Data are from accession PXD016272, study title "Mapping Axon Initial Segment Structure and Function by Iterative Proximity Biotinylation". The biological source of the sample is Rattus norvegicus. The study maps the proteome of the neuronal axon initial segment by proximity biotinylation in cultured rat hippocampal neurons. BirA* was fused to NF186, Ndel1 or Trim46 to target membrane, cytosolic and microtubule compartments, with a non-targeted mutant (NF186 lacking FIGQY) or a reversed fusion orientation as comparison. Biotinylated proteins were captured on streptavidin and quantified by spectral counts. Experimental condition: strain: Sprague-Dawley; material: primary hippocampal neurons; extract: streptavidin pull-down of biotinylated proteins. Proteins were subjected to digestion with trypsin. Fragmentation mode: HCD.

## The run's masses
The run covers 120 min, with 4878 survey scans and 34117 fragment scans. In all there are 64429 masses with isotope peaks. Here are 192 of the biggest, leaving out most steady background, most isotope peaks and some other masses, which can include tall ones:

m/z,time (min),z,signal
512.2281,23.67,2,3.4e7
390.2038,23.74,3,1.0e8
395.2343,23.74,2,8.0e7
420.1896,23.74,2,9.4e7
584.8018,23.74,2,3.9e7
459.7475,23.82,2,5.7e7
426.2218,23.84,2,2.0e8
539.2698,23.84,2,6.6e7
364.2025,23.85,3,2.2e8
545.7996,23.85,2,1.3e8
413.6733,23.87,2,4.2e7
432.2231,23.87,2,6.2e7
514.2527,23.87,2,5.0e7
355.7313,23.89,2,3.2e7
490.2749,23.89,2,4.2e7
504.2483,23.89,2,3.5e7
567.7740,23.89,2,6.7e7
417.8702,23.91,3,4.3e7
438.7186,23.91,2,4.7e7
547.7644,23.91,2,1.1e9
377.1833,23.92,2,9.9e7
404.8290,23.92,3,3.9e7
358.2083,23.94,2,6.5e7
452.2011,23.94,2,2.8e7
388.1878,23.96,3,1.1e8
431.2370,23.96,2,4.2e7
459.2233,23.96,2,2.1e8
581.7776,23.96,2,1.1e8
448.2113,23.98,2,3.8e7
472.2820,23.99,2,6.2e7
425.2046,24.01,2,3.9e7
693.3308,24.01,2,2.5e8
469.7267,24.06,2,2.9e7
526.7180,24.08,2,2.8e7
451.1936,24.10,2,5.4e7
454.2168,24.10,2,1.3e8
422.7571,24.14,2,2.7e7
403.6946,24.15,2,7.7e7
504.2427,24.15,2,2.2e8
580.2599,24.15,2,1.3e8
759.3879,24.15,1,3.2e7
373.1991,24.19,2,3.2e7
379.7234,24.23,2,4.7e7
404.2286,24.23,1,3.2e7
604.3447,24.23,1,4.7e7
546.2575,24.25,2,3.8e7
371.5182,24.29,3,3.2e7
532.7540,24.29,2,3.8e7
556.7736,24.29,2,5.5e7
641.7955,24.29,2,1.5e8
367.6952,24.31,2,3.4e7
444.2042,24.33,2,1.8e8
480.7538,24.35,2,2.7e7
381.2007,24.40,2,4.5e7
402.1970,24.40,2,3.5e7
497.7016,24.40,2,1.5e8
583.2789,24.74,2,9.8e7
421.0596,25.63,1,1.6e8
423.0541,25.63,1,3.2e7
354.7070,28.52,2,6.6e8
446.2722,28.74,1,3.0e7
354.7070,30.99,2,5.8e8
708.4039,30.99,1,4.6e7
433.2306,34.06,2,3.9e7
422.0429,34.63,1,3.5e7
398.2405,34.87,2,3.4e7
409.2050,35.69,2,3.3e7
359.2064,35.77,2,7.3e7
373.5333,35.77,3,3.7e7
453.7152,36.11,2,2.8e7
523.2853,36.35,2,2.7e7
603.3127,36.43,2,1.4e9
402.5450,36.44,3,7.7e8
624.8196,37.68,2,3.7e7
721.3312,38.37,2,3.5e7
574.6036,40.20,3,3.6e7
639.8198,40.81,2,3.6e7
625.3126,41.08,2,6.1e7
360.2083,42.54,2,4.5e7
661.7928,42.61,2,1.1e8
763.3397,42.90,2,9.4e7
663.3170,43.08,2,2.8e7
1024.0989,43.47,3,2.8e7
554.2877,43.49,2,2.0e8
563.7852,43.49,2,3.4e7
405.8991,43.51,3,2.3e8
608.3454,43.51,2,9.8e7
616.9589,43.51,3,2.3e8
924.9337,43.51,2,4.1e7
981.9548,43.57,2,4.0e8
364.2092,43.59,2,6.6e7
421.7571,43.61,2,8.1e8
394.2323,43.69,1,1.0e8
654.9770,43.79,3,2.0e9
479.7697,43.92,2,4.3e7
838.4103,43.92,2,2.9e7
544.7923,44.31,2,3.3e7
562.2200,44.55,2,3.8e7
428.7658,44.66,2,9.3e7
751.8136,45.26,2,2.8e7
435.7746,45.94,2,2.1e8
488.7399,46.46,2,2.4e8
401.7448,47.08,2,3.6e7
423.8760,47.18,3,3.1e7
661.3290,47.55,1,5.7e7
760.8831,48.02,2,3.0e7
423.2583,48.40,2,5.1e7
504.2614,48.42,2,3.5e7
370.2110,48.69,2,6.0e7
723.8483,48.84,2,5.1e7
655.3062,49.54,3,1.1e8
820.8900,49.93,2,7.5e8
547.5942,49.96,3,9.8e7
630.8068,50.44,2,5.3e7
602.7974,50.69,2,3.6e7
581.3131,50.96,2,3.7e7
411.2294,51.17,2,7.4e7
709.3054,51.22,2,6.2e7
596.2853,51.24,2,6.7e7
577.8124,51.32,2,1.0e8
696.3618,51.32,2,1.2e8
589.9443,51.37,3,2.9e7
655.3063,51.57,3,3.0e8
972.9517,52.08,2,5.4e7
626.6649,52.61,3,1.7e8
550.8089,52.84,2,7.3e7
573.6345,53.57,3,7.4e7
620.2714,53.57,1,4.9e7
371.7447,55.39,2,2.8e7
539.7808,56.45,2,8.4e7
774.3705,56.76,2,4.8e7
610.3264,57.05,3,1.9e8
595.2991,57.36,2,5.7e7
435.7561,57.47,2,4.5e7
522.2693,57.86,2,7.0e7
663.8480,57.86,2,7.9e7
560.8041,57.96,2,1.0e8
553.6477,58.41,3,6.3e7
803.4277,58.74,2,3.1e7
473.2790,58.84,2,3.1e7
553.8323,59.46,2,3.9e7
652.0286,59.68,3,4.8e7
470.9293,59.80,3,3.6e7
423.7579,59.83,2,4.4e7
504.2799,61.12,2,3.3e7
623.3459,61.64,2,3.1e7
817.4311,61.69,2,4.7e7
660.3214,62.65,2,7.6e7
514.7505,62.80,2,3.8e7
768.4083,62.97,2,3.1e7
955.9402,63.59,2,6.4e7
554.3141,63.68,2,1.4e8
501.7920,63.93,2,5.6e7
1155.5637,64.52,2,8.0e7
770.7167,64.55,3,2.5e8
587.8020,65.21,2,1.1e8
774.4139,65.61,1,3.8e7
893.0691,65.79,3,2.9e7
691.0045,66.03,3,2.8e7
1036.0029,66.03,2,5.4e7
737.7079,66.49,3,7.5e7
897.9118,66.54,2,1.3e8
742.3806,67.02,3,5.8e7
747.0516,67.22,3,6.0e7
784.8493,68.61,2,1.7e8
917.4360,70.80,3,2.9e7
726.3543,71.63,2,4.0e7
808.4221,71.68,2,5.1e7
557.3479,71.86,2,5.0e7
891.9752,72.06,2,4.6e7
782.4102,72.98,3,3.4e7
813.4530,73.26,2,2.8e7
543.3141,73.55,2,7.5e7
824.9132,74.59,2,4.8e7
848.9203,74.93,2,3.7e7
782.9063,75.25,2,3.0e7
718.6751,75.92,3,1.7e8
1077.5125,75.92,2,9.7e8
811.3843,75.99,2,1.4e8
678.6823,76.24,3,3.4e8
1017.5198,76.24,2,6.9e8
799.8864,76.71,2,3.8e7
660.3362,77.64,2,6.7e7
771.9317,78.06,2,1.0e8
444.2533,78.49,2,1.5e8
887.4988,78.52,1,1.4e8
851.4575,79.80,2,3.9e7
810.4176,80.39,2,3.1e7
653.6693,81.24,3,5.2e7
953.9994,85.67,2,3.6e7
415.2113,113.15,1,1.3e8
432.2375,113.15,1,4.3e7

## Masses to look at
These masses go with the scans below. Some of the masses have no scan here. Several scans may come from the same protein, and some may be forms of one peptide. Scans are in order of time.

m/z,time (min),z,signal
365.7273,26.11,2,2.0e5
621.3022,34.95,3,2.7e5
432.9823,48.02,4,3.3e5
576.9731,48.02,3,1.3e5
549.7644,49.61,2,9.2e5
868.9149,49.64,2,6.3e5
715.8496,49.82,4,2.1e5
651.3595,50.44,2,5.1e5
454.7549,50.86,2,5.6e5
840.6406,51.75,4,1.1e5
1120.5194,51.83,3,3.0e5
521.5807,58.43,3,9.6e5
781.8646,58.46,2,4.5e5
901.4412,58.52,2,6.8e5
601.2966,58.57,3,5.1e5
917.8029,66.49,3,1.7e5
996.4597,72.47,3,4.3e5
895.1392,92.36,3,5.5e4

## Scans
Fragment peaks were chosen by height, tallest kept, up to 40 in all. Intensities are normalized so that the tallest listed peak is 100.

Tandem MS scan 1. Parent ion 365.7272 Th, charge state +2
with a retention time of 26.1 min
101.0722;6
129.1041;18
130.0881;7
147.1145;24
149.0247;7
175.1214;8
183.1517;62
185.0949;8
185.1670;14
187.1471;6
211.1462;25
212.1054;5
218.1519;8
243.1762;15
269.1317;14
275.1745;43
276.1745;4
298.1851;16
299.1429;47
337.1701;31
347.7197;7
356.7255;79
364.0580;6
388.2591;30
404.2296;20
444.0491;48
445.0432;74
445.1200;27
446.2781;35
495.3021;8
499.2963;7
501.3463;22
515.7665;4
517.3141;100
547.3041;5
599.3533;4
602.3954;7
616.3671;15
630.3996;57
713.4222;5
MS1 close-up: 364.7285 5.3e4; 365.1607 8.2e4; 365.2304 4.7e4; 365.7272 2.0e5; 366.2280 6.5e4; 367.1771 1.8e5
Leading candidate: QTLLGAK
Posterior probability: 0.99
Runners-up: none found
Source protein: Rho GTPase-activating protein 21 (Arhgap21, A0A8I6GDA1)
Assigned peaks: parent-H2O 2+ = 356.7255 | y(3) = 275.1745 | y(4) = 388.2591 | y(1) = 147.1145 | y(5) = 501.3463 | y(1)-H2O = 129.1041 | b(5)-H2O = 495.3021 | y(2) = 218.1519 | y(6) = 602.3954 | y(1)-NH3 = 130.0881 | a(1) = 101.0722 | b(2)-H2O = 212.1054

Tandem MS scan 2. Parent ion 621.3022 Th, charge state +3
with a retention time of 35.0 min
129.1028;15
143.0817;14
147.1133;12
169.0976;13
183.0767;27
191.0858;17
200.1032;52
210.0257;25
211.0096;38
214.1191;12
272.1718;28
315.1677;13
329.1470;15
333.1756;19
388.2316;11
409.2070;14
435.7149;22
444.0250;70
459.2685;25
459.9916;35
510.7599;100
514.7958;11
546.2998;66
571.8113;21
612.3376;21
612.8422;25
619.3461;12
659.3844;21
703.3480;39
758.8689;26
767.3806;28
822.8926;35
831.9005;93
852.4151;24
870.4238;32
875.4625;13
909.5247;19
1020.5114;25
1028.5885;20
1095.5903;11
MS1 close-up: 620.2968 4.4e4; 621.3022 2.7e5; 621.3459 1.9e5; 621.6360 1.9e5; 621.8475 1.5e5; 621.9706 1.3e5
Leading candidate: AQEQSADKESELSAVNR
Posterior probability: 0.99
Runners-up: none found
Source protein: Rho GTPase-activating protein 21 (Arhgap21, A0A8I6GDA1)
Assigned peaks: y(15) 2+ = 831.9005 | y(5) = 546.2998 | b(2) = 200.1032 | y(13) 2+ = 703.3480 | y(15)-H2O 2+ = 822.8926 | y(14) 2+ = 767.3806 | b(2)-NH3 = 183.0767 | y(14)-NH3 2+ = 758.8689 | y(4) = 459.2685 | y(6) = 659.3844 | b(3) = 329.1470 | ADK internal = 315.1677 | y(8) = 875.4625 | VN internal = 214.1191 | y(3) = 388.2316

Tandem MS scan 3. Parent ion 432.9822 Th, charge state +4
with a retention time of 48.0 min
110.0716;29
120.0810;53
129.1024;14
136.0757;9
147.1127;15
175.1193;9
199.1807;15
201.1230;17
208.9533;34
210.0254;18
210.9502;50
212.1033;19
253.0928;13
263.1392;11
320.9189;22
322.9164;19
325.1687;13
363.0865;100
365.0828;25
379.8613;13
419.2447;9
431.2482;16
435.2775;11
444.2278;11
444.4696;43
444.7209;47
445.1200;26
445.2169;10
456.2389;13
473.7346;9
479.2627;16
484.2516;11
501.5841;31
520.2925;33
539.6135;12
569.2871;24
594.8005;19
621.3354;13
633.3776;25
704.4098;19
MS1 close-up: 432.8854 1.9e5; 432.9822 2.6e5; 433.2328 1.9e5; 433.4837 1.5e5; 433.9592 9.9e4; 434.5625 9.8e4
Leading candidate: LIHDLPEHHFETLK
Posterior probability: 0.90
Runners-up: none found
Source protein: Rho GTPase-activating protein 21 (Arhgap21, A0A8I6GDA1)
Assigned peaks: immonium F = 120.0810 | y(12) 3+ = 501.5841 | immonium H = 110.0716 | y(9) 2+ = 569.2871 | b(4) = 479.2627 | y(1) = 147.1127 | a(2) = 199.1807 | y(1)-H2O = 129.1024 | y(7) 2+ = 456.2389 | y(9) 3+ = 379.8613

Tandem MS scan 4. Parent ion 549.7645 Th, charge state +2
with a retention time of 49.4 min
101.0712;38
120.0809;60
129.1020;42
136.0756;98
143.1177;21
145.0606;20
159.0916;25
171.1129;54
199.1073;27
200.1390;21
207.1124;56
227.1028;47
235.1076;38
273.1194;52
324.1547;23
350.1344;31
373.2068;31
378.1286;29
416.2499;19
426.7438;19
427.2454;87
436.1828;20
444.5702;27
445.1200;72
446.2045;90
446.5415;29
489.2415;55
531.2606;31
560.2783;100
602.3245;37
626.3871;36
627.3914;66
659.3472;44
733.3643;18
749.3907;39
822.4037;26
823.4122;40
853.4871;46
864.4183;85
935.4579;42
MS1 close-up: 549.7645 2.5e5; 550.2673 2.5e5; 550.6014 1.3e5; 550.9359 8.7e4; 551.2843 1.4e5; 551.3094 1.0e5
Leading candidate: YADFIEANR
Posterior probability: 0.99
Runners-up: none found
Source protein: Rho GTPase-activating protein 21 (Arhgap21, A0A8I6GDA1)
Assigned peaks: immonium Y = 136.0756 | y(7) = 864.4183 | immonium F = 120.0809 | a(2) = 207.1124 | y(4) = 489.2415 | y(8) = 935.4579 | y(6) = 749.3907 | b(2) = 235.1076 | y(5) = 602.3245 | b(3) = 350.1344

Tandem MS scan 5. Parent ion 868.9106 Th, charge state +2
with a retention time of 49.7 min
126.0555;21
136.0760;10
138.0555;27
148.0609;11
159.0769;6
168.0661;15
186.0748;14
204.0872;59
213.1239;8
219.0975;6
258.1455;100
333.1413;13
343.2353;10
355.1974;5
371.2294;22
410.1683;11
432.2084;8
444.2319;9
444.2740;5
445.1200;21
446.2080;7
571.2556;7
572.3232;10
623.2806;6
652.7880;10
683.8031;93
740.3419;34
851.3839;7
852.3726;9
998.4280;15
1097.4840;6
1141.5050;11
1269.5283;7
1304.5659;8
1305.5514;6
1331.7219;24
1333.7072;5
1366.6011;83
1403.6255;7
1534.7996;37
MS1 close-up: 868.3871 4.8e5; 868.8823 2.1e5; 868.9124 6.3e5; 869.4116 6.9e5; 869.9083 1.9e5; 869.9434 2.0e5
Leading candidate: TGVLPGDVSDSATSDSTK
Posterior probability: 0.90
Runners-up: none found
Source protein: Rho GTPase-activating protein 21 (Arhgap21, A0A8I6GDA1)
Assigned peaks: b(3) = 258.1455 | y(14) 2+ = 683.8031 | y(14) = 1366.6011 | y(15) 2+ = 740.3419 | b(4) = 371.2294 | y(10) = 998.4280 | a(4) = 343.2353 | y(4)-H2O = 432.2084 | y(11) = 1097.4840 | b(2) = 159.0769

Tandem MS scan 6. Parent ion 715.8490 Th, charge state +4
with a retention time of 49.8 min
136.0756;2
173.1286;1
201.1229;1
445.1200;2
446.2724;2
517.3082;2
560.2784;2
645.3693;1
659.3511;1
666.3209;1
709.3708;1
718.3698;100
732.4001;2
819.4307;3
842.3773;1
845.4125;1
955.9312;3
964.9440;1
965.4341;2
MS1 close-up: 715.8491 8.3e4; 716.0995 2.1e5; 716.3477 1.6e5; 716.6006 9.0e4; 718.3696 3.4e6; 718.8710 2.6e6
Leading candidate: SLLTQKPHC(cam)EETGSDSGTLSSQASLAR
Posterior probability: 0.90
Runners-up: none found
Source protein: Rho GTPase-activating protein 21 (Arhgap21, A0A8I6GDA1)
Assigned peaks: y(8) = 819.4307 | b(18)-H2O 2+ = 955.9312 | y(5) = 517.3082 | y(7) = 732.4001 | y(4) = 446.2724 | y(6) = 645.3693 | b(2) = 201.1229 | b(15) 2+ = 842.3773 | b(18) 2+ = 964.9440 | a(2) = 173.1286

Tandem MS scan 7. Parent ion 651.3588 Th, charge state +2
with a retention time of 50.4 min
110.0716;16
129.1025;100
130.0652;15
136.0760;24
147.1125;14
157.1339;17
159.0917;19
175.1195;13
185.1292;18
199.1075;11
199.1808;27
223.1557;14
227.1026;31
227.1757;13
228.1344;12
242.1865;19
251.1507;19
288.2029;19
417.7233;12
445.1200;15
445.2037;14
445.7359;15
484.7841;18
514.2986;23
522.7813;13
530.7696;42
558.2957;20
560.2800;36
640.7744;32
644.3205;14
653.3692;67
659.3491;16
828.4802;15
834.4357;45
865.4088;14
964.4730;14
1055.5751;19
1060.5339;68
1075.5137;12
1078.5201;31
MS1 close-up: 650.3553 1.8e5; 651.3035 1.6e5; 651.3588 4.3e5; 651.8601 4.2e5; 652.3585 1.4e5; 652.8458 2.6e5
Leading candidate: KLPEPLFTNDK
Posterior probability: 0.90
Runners-up: none found
Source protein: Rho GTPase-activating protein 21 (Arhgap21, A0A8I6GDA1)
Assigned peaks: y(1)-H2O = 129.1025 | y(9) = 1060.5339 | y(7) = 834.4357 | y(9) 2+ = 530.7696 | b(2) = 242.1865 | y(1) = 147.1125 | y(7) 2+ = 417.7233

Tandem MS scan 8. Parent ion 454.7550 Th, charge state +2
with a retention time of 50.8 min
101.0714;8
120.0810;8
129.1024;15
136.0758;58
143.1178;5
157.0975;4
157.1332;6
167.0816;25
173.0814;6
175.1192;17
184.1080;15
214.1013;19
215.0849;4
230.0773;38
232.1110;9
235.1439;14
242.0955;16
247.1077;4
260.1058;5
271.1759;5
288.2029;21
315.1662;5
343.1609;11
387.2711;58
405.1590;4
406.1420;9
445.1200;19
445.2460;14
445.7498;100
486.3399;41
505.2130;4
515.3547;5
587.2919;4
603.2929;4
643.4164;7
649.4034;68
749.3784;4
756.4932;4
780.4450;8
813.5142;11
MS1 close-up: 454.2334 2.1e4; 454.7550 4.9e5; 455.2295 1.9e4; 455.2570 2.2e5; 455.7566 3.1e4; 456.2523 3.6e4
Leading candidate: QMYVVLR
Posterior probability: 0.99
Runners-up: none found
Source protein: Rho GTPase-activating protein 21 (Arhgap21, A0A8I6GDA1)
Assigned peaks: parent-H2O 2+ = 445.7498 | y(5) = 649.4034 | y(3) = 387.2711 | immonium Y = 136.0758 | y(4) = 486.3399 | y(2) = 288.2029 | y(1) = 175.1192 | b(2)-H2O = 242.0955 | a(2) = 232.1110 | b(3)-NH3 = 406.1420 | y(6) = 780.4450 | a(1) = 101.0714 | b(2) = 260.1058 | y(2)-NH3 = 271.1759 | b(3)-H2O = 405.1590 | b(4)-NH3 = 505.2130 | b(5)-H2O = 603.2929

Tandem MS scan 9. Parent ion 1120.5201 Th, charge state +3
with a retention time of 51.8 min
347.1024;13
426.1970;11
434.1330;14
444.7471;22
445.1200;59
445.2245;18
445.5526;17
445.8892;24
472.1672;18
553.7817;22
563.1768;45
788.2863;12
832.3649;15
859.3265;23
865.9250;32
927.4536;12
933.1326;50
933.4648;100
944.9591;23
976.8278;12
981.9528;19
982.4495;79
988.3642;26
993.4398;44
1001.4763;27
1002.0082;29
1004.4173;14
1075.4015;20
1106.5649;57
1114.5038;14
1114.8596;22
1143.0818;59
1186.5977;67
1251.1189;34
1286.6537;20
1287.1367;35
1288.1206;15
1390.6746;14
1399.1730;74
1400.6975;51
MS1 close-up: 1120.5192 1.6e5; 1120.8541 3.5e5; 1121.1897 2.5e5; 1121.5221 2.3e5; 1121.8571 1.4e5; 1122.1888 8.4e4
Leading candidate: SEGC(cam)EPQAESPSVLGTPTSTHTPPPSQQPEAR
Posterior probability: 0.90
Runners-up: none found
Source protein: Rho GTPase-activating protein 21 (Arhgap21, A0A8I6GDA1)
Assigned peaks: y(27) 2+ = 1399.1730 | y(23) 2+ = 1186.5977 | y(22) 2+ = 1143.0818 | y(10) = 1106.5649 | b(5) = 563.1768 | y(24) 2+ = 1251.1189 | y(16) 2+ = 865.9250 | b(9) = 988.3642 | y(18) 2+ = 944.9591 | b(8) = 859.3265 | y(10) 2+ = 553.7817 | parent-NH3 3+ = 1114.8596 | b(10) = 1075.4015 | y(25) 2+ = 1286.6537 | b(4) = 434.1330 | y(27)-NH3 2+ = 1390.6746 | parent-H2O 3+ = 1114.5038 | EGC(cam) internal = 347.1024 | b(7) = 788.2863 | EPQA internal = 426.1970

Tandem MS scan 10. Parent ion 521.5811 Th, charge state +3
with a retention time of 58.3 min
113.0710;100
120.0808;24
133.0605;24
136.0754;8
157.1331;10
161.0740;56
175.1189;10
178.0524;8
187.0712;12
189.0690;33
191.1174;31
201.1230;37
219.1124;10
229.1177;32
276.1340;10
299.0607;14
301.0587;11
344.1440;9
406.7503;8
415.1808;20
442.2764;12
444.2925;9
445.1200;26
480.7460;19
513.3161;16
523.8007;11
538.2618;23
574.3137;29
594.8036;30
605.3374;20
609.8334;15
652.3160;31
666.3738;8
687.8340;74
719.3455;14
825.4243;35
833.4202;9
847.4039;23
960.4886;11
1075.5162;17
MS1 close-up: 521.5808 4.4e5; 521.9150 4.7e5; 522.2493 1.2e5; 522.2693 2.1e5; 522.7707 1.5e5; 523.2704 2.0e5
Leading candidate: GMADIDIQDDKWR
Posterior probability: 0.99
Runners-up: none found
Source protein: Rho GTPase-activating protein 21 (Arhgap21, A0A8I6GDA1)
Assigned peaks: y(11) 2+ = 687.8340 | a(2) = 161.0740 | b(2) = 189.0690 | y(10) 2+ = 652.3160 | y(9) 2+ = 594.8036 | y(6) = 847.4039 | y(8) 2+ = 538.2618 | ADID internal = 415.1808 | y(7) 2+ = 480.7460 | y(8) = 1075.5162 | y(5) = 719.3455 | y(7) = 960.4886 | y(1) = 175.1189 | DID internal = 344.1440
Further peaks fit a co-eluting peptide: AFGYYGPLR (2+), giving b(2) = 219.1124 | b(3) = 276.1340 | y(4) = 442.2764 | y(5) = 605.3374 | y(7) = 825.4243

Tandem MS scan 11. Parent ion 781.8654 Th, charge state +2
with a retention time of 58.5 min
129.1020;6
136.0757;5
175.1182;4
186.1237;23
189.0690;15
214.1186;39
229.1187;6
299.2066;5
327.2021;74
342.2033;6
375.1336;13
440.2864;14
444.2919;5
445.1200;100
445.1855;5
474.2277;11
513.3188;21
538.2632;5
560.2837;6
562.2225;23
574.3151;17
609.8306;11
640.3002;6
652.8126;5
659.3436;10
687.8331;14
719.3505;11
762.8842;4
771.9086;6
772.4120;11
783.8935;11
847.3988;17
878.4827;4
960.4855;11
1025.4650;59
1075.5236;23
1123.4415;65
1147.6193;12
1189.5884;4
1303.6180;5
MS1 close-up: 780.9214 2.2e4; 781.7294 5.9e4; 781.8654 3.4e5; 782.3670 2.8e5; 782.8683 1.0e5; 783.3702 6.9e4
Same neutral mass as scan 10, in a different charge state and at about the same time. The peaks in common include that scan's b(2), y(1), y(5), y(6), y(7), y(8), y(8) 2+ and y(11) 2+.
Leading candidate: GMADIDIQDDKWR
Posterior probability: 0.99
Runners-up: none found
Source protein: Rho GTPase-activating protein 21 (Arhgap21, A0A8I6GDA1)
Assigned peaks: y(8) = 1075.5236 | y(6) = 847.3988 | b(2) = 189.0690 | y(11) 2+ = 687.8331 | b(4) = 375.1336 | y(5) = 719.3505 | y(7) = 960.4855 | y(10) = 1303.6180 | y(8) 2+ = 538.2632 | y(1) = 175.1182

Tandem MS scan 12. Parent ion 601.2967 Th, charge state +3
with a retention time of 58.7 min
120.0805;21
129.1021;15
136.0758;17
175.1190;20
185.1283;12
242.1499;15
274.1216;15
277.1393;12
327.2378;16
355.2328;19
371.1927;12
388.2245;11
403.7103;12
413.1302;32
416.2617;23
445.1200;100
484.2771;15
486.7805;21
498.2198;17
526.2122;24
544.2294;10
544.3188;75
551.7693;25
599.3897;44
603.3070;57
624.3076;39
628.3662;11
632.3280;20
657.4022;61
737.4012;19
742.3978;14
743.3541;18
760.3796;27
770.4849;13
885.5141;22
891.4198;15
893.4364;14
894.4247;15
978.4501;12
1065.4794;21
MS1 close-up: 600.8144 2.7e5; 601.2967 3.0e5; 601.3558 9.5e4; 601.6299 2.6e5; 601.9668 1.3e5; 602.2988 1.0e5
Leading candidate: VPGNNAAISSMQEELNK
Posterior probability: 0.90
Runners-up: none found
Source protein: Rho GTPase-activating protein 21 (Arhgap21, A0A8I6GDA1)
Assigned peaks: b(7) = 624.3076 | y(6) = 760.3796 | y(9) = 1065.4794 | y(5) = 632.3280 | y(6)-NH3 = 743.3541 | b(10)-NH3 = 894.4247 | y(1)-H2O = 129.1021 | y(7) = 891.4198 | b(10)-H2O = 893.4364 | y(8) = 978.4501

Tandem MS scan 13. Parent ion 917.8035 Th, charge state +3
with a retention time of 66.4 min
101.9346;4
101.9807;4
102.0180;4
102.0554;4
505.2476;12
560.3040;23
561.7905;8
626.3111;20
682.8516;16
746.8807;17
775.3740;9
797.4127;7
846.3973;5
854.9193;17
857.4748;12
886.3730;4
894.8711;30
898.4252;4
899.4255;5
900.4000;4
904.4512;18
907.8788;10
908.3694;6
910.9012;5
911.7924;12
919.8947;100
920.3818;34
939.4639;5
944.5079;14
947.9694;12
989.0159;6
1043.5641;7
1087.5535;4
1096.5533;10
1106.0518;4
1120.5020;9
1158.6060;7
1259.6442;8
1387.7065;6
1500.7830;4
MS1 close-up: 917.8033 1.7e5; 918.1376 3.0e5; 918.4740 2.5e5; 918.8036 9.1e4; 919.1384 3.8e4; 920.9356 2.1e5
Leading candidate: GRPESTFPHLELQTDVSPSLPGTSAK
Posterior probability: 0.90
Runners-up: none found
Source protein: Rho GTPase-activating protein 21 (Arhgap21, A0A8I6GDA1)
Assigned peaks: y(6) = 560.3040 | b(11) 2+ = 626.3111 | b(16) 2+ = 904.4512 | b(13) 2+ = 746.8807 | b(15) 2+ = 854.9193 | b(12) 2+ = 682.8516 | y(10) = 944.5079 | y(9) = 857.4748 | parent-H2O 3+ = 911.7924 | b(17) 2+ = 947.9694 | b(9) 2+ = 505.2476 | b(20) 2+ = 1096.5533 | b(7) = 775.3740 | y(13) = 1259.6442 | b(10) 2+ = 561.7905 | y(12) = 1158.6060 | y(11) = 1043.5641 | b(14) 2+ = 797.4127 | y(14) = 1387.7065 | y(19) 2+ = 989.0159 | b(17)-NH3 2+ = 939.4639 | b(15)-NH3 2+ = 846.3973 | b(20)-H2O 2+ = 1087.5535 | immonium E = 102.0554 | y(15) = 1500.7830

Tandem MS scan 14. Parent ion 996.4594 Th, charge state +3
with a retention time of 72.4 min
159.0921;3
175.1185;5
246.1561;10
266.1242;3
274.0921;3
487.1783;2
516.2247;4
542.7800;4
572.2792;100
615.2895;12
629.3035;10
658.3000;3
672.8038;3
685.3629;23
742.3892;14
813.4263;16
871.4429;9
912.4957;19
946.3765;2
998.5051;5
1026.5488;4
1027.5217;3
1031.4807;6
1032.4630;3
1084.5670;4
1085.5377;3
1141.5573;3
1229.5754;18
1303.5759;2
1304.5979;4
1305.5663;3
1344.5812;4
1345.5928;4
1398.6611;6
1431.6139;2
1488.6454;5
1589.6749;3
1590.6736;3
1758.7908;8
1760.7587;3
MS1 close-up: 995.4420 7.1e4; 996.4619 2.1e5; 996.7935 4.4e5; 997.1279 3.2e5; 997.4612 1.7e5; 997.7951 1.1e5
Leading candidate: HQSYILAVNDQETGSDPTC(cam)WLPNDAR
Posterior probability: 0.99
Runners-up: none found
Source protein: Rho GTPase-activating protein 21 (Arhgap21, A0A8I6GDA1)
Assigned peaks: y(5) = 572.2792 | y(6) = 685.3629 | b(8) = 912.4957 | y(10) = 1229.5754 | b(7) = 813.4263 | b(6) = 742.3892 | y(10) 2+ = 615.2895 | b(5) = 629.3035 | y(2) = 246.1561 | y(7) = 871.4429 | b(16) = 1758.7908 | y(8) = 1031.4807 | b(12) = 1398.6611 | y(1) = 175.1185 | y(13) = 1488.6454 | b(4) = 516.2247 | b(9) = 1026.5488 | PTC(cam)WL internal = 658.3000 | b(10) = 1141.5573 | b(2) = 266.1242 | b(23)-NH3 2+ = 1305.5663 | immonium W = 159.0921 | y(11) 2+ = 672.8038 | NDQE internal = 487.1783 | y(12) = 1431.6139

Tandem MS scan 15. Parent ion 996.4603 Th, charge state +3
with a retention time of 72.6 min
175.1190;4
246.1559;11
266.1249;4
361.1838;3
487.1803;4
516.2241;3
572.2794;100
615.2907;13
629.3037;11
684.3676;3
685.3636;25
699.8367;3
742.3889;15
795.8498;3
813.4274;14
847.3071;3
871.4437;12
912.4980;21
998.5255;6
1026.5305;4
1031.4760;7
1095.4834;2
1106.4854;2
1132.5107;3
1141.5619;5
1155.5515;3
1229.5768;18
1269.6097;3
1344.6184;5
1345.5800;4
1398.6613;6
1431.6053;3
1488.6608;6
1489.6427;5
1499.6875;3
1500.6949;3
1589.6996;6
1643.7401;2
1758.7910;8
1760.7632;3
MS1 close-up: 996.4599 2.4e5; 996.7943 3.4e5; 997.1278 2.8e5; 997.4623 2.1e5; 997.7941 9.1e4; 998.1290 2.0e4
The same precursor as scan 14 and at about the same time. Shared peaks include that scan's y(2), y(5), y(6), y(7), y(8), y(10), y(10) 2+ and y(13).
Leading candidate: HQSYILAVNDQETGSDPTC(cam)WLPNDAR
Posterior probability: 0.99
Runners-up: none found
Source protein: Rho GTPase-activating protein 21 (Arhgap21, A0A8I6GDA1)
Assigned peaks: y(5) = 572.2794 | y(6) = 685.3636 | b(8) = 912.4980 | y(10) = 1229.5768 | b(6) = 742.3889 | b(7) = 813.4274 | y(10) 2+ = 615.2907 | y(7) = 871.4437 | y(2) = 246.1559 | b(5) = 629.3037 | b(16) = 1758.7910 | y(8) = 1031.4760 | y(13) = 1488.6608 | y(14) = 1589.6996 | b(12) = 1398.6613 | b(10) = 1141.5619 | y(11) = 1344.6184 | b(9) = 1026.5305 | y(1) = 175.1190 | NDQE internal = 487.1803 | b(2) = 266.1249 | b(11) = 1269.6097 | b(12) 2+ = 699.8367 | b(4) = 516.2241 | y(9) = 1132.5107 | y(3) = 361.1838

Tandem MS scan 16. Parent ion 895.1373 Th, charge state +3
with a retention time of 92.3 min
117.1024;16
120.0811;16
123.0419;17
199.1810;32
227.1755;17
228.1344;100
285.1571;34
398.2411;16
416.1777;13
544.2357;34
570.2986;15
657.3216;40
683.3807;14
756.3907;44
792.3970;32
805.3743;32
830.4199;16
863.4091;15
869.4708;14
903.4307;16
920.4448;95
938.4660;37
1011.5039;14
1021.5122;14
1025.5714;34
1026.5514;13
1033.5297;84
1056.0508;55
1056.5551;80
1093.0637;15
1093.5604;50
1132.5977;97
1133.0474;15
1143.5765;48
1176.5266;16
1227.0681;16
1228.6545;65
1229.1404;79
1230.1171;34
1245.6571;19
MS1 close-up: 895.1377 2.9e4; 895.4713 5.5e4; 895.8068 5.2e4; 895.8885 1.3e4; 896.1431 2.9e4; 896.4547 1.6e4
Leading candidate: VQGLTGSEGQVFVENITQLLQSAHK
Posterior probability: 0.90
Runners-up: none found
Source protein: Anamorsin (Ciapin1, Q5XID1)
Assigned peaks: b(2) = 228.1344 | y(19)-NH3 2+ isotope = 1056.5551 | y(23) 2+ = 1228.6545 | y(19)-NH3 2+ = 1056.0508 | y(21) 2+ = 1143.5765 | b(3) = 285.1571 | y(9) = 1025.5714 | immonium F = 120.0811 | b(4) = 398.2411 | y(20) 2+ = 1093.0637 | y(5) = 570.2986 | y(6) = 683.3807
Further peaks fit a co-eluting peptide: TGDAAQIVIGAGINMAMR (2+), giving b(5) = 416.1777 | b(6) = 544.2357 | b(7) = 657.3216 | b(8) = 756.3907 | b(9) = 869.4708 | y(9) = 920.4448 | y(10) = 1033.5297 | y(11) = 1132.5977

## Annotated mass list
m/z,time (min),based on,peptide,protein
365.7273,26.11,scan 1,QTLLGAK,Arhgap21
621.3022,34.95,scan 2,AQEQSADKESELSAVNR,Arhgap21
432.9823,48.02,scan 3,LIHDLPEHHFETLK,Arhgap21
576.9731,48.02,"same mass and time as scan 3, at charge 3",LIHDLPEHHFETLK,Arhgap21
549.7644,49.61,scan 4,YADFIEANR,Arhgap21
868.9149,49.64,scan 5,TGVLPGDVSDSATSDSTK,Arhgap21
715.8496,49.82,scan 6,SLLTQKPHC(cam)EETGSDSGTLSSQASLAR,Arhgap21
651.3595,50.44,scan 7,KLPEPLFTNDK,Arhgap21
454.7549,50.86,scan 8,QMYVVLR,Arhgap21
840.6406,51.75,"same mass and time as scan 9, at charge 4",SEGC(cam)EPQAESPSVLGTPTSTHTPPPSQQPEAR,Arhgap21
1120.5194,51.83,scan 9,SEGC(cam)EPQAESPSVLGTPTSTHTPPPSQQPEAR,Arhgap21
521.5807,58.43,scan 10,GMADIDIQDDKWR,Arhgap21
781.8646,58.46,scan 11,GMADIDIQDDKWR,Arhgap21
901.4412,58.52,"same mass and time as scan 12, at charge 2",VPGNNAAISSMQEELNK,Arhgap21
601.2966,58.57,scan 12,VPGNNAAISSMQEELNK,Arhgap21
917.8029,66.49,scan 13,GRPESTFPHLELQTDVSPSLPGTSAK,Arhgap21
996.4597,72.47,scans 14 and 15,HQSYILAVNDQETGSDPTC(cam)WLPNDAR,Arhgap21
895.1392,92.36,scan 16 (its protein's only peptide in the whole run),VQGLTGSEGQVFVENITQLLQSAHK,Ciapin1 (rests on one peptide)

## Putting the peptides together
- Scans 1, 2, 3, 4, 5, 6, 7, 8, 9, 10, 11, 12, 13, 14 and 15: 13 peptides of Rho GTPase-activating protein 21 (Arhgap21, A0A8I6GDA1). These scans cover residues 669-694, 756-781, 991-997, 1115-1121, 1217-1246, 1261-1280, 1294-1307, 1407-1424, 1556-1582, 1842-1858 and 1889-1920 of its 1981 residues.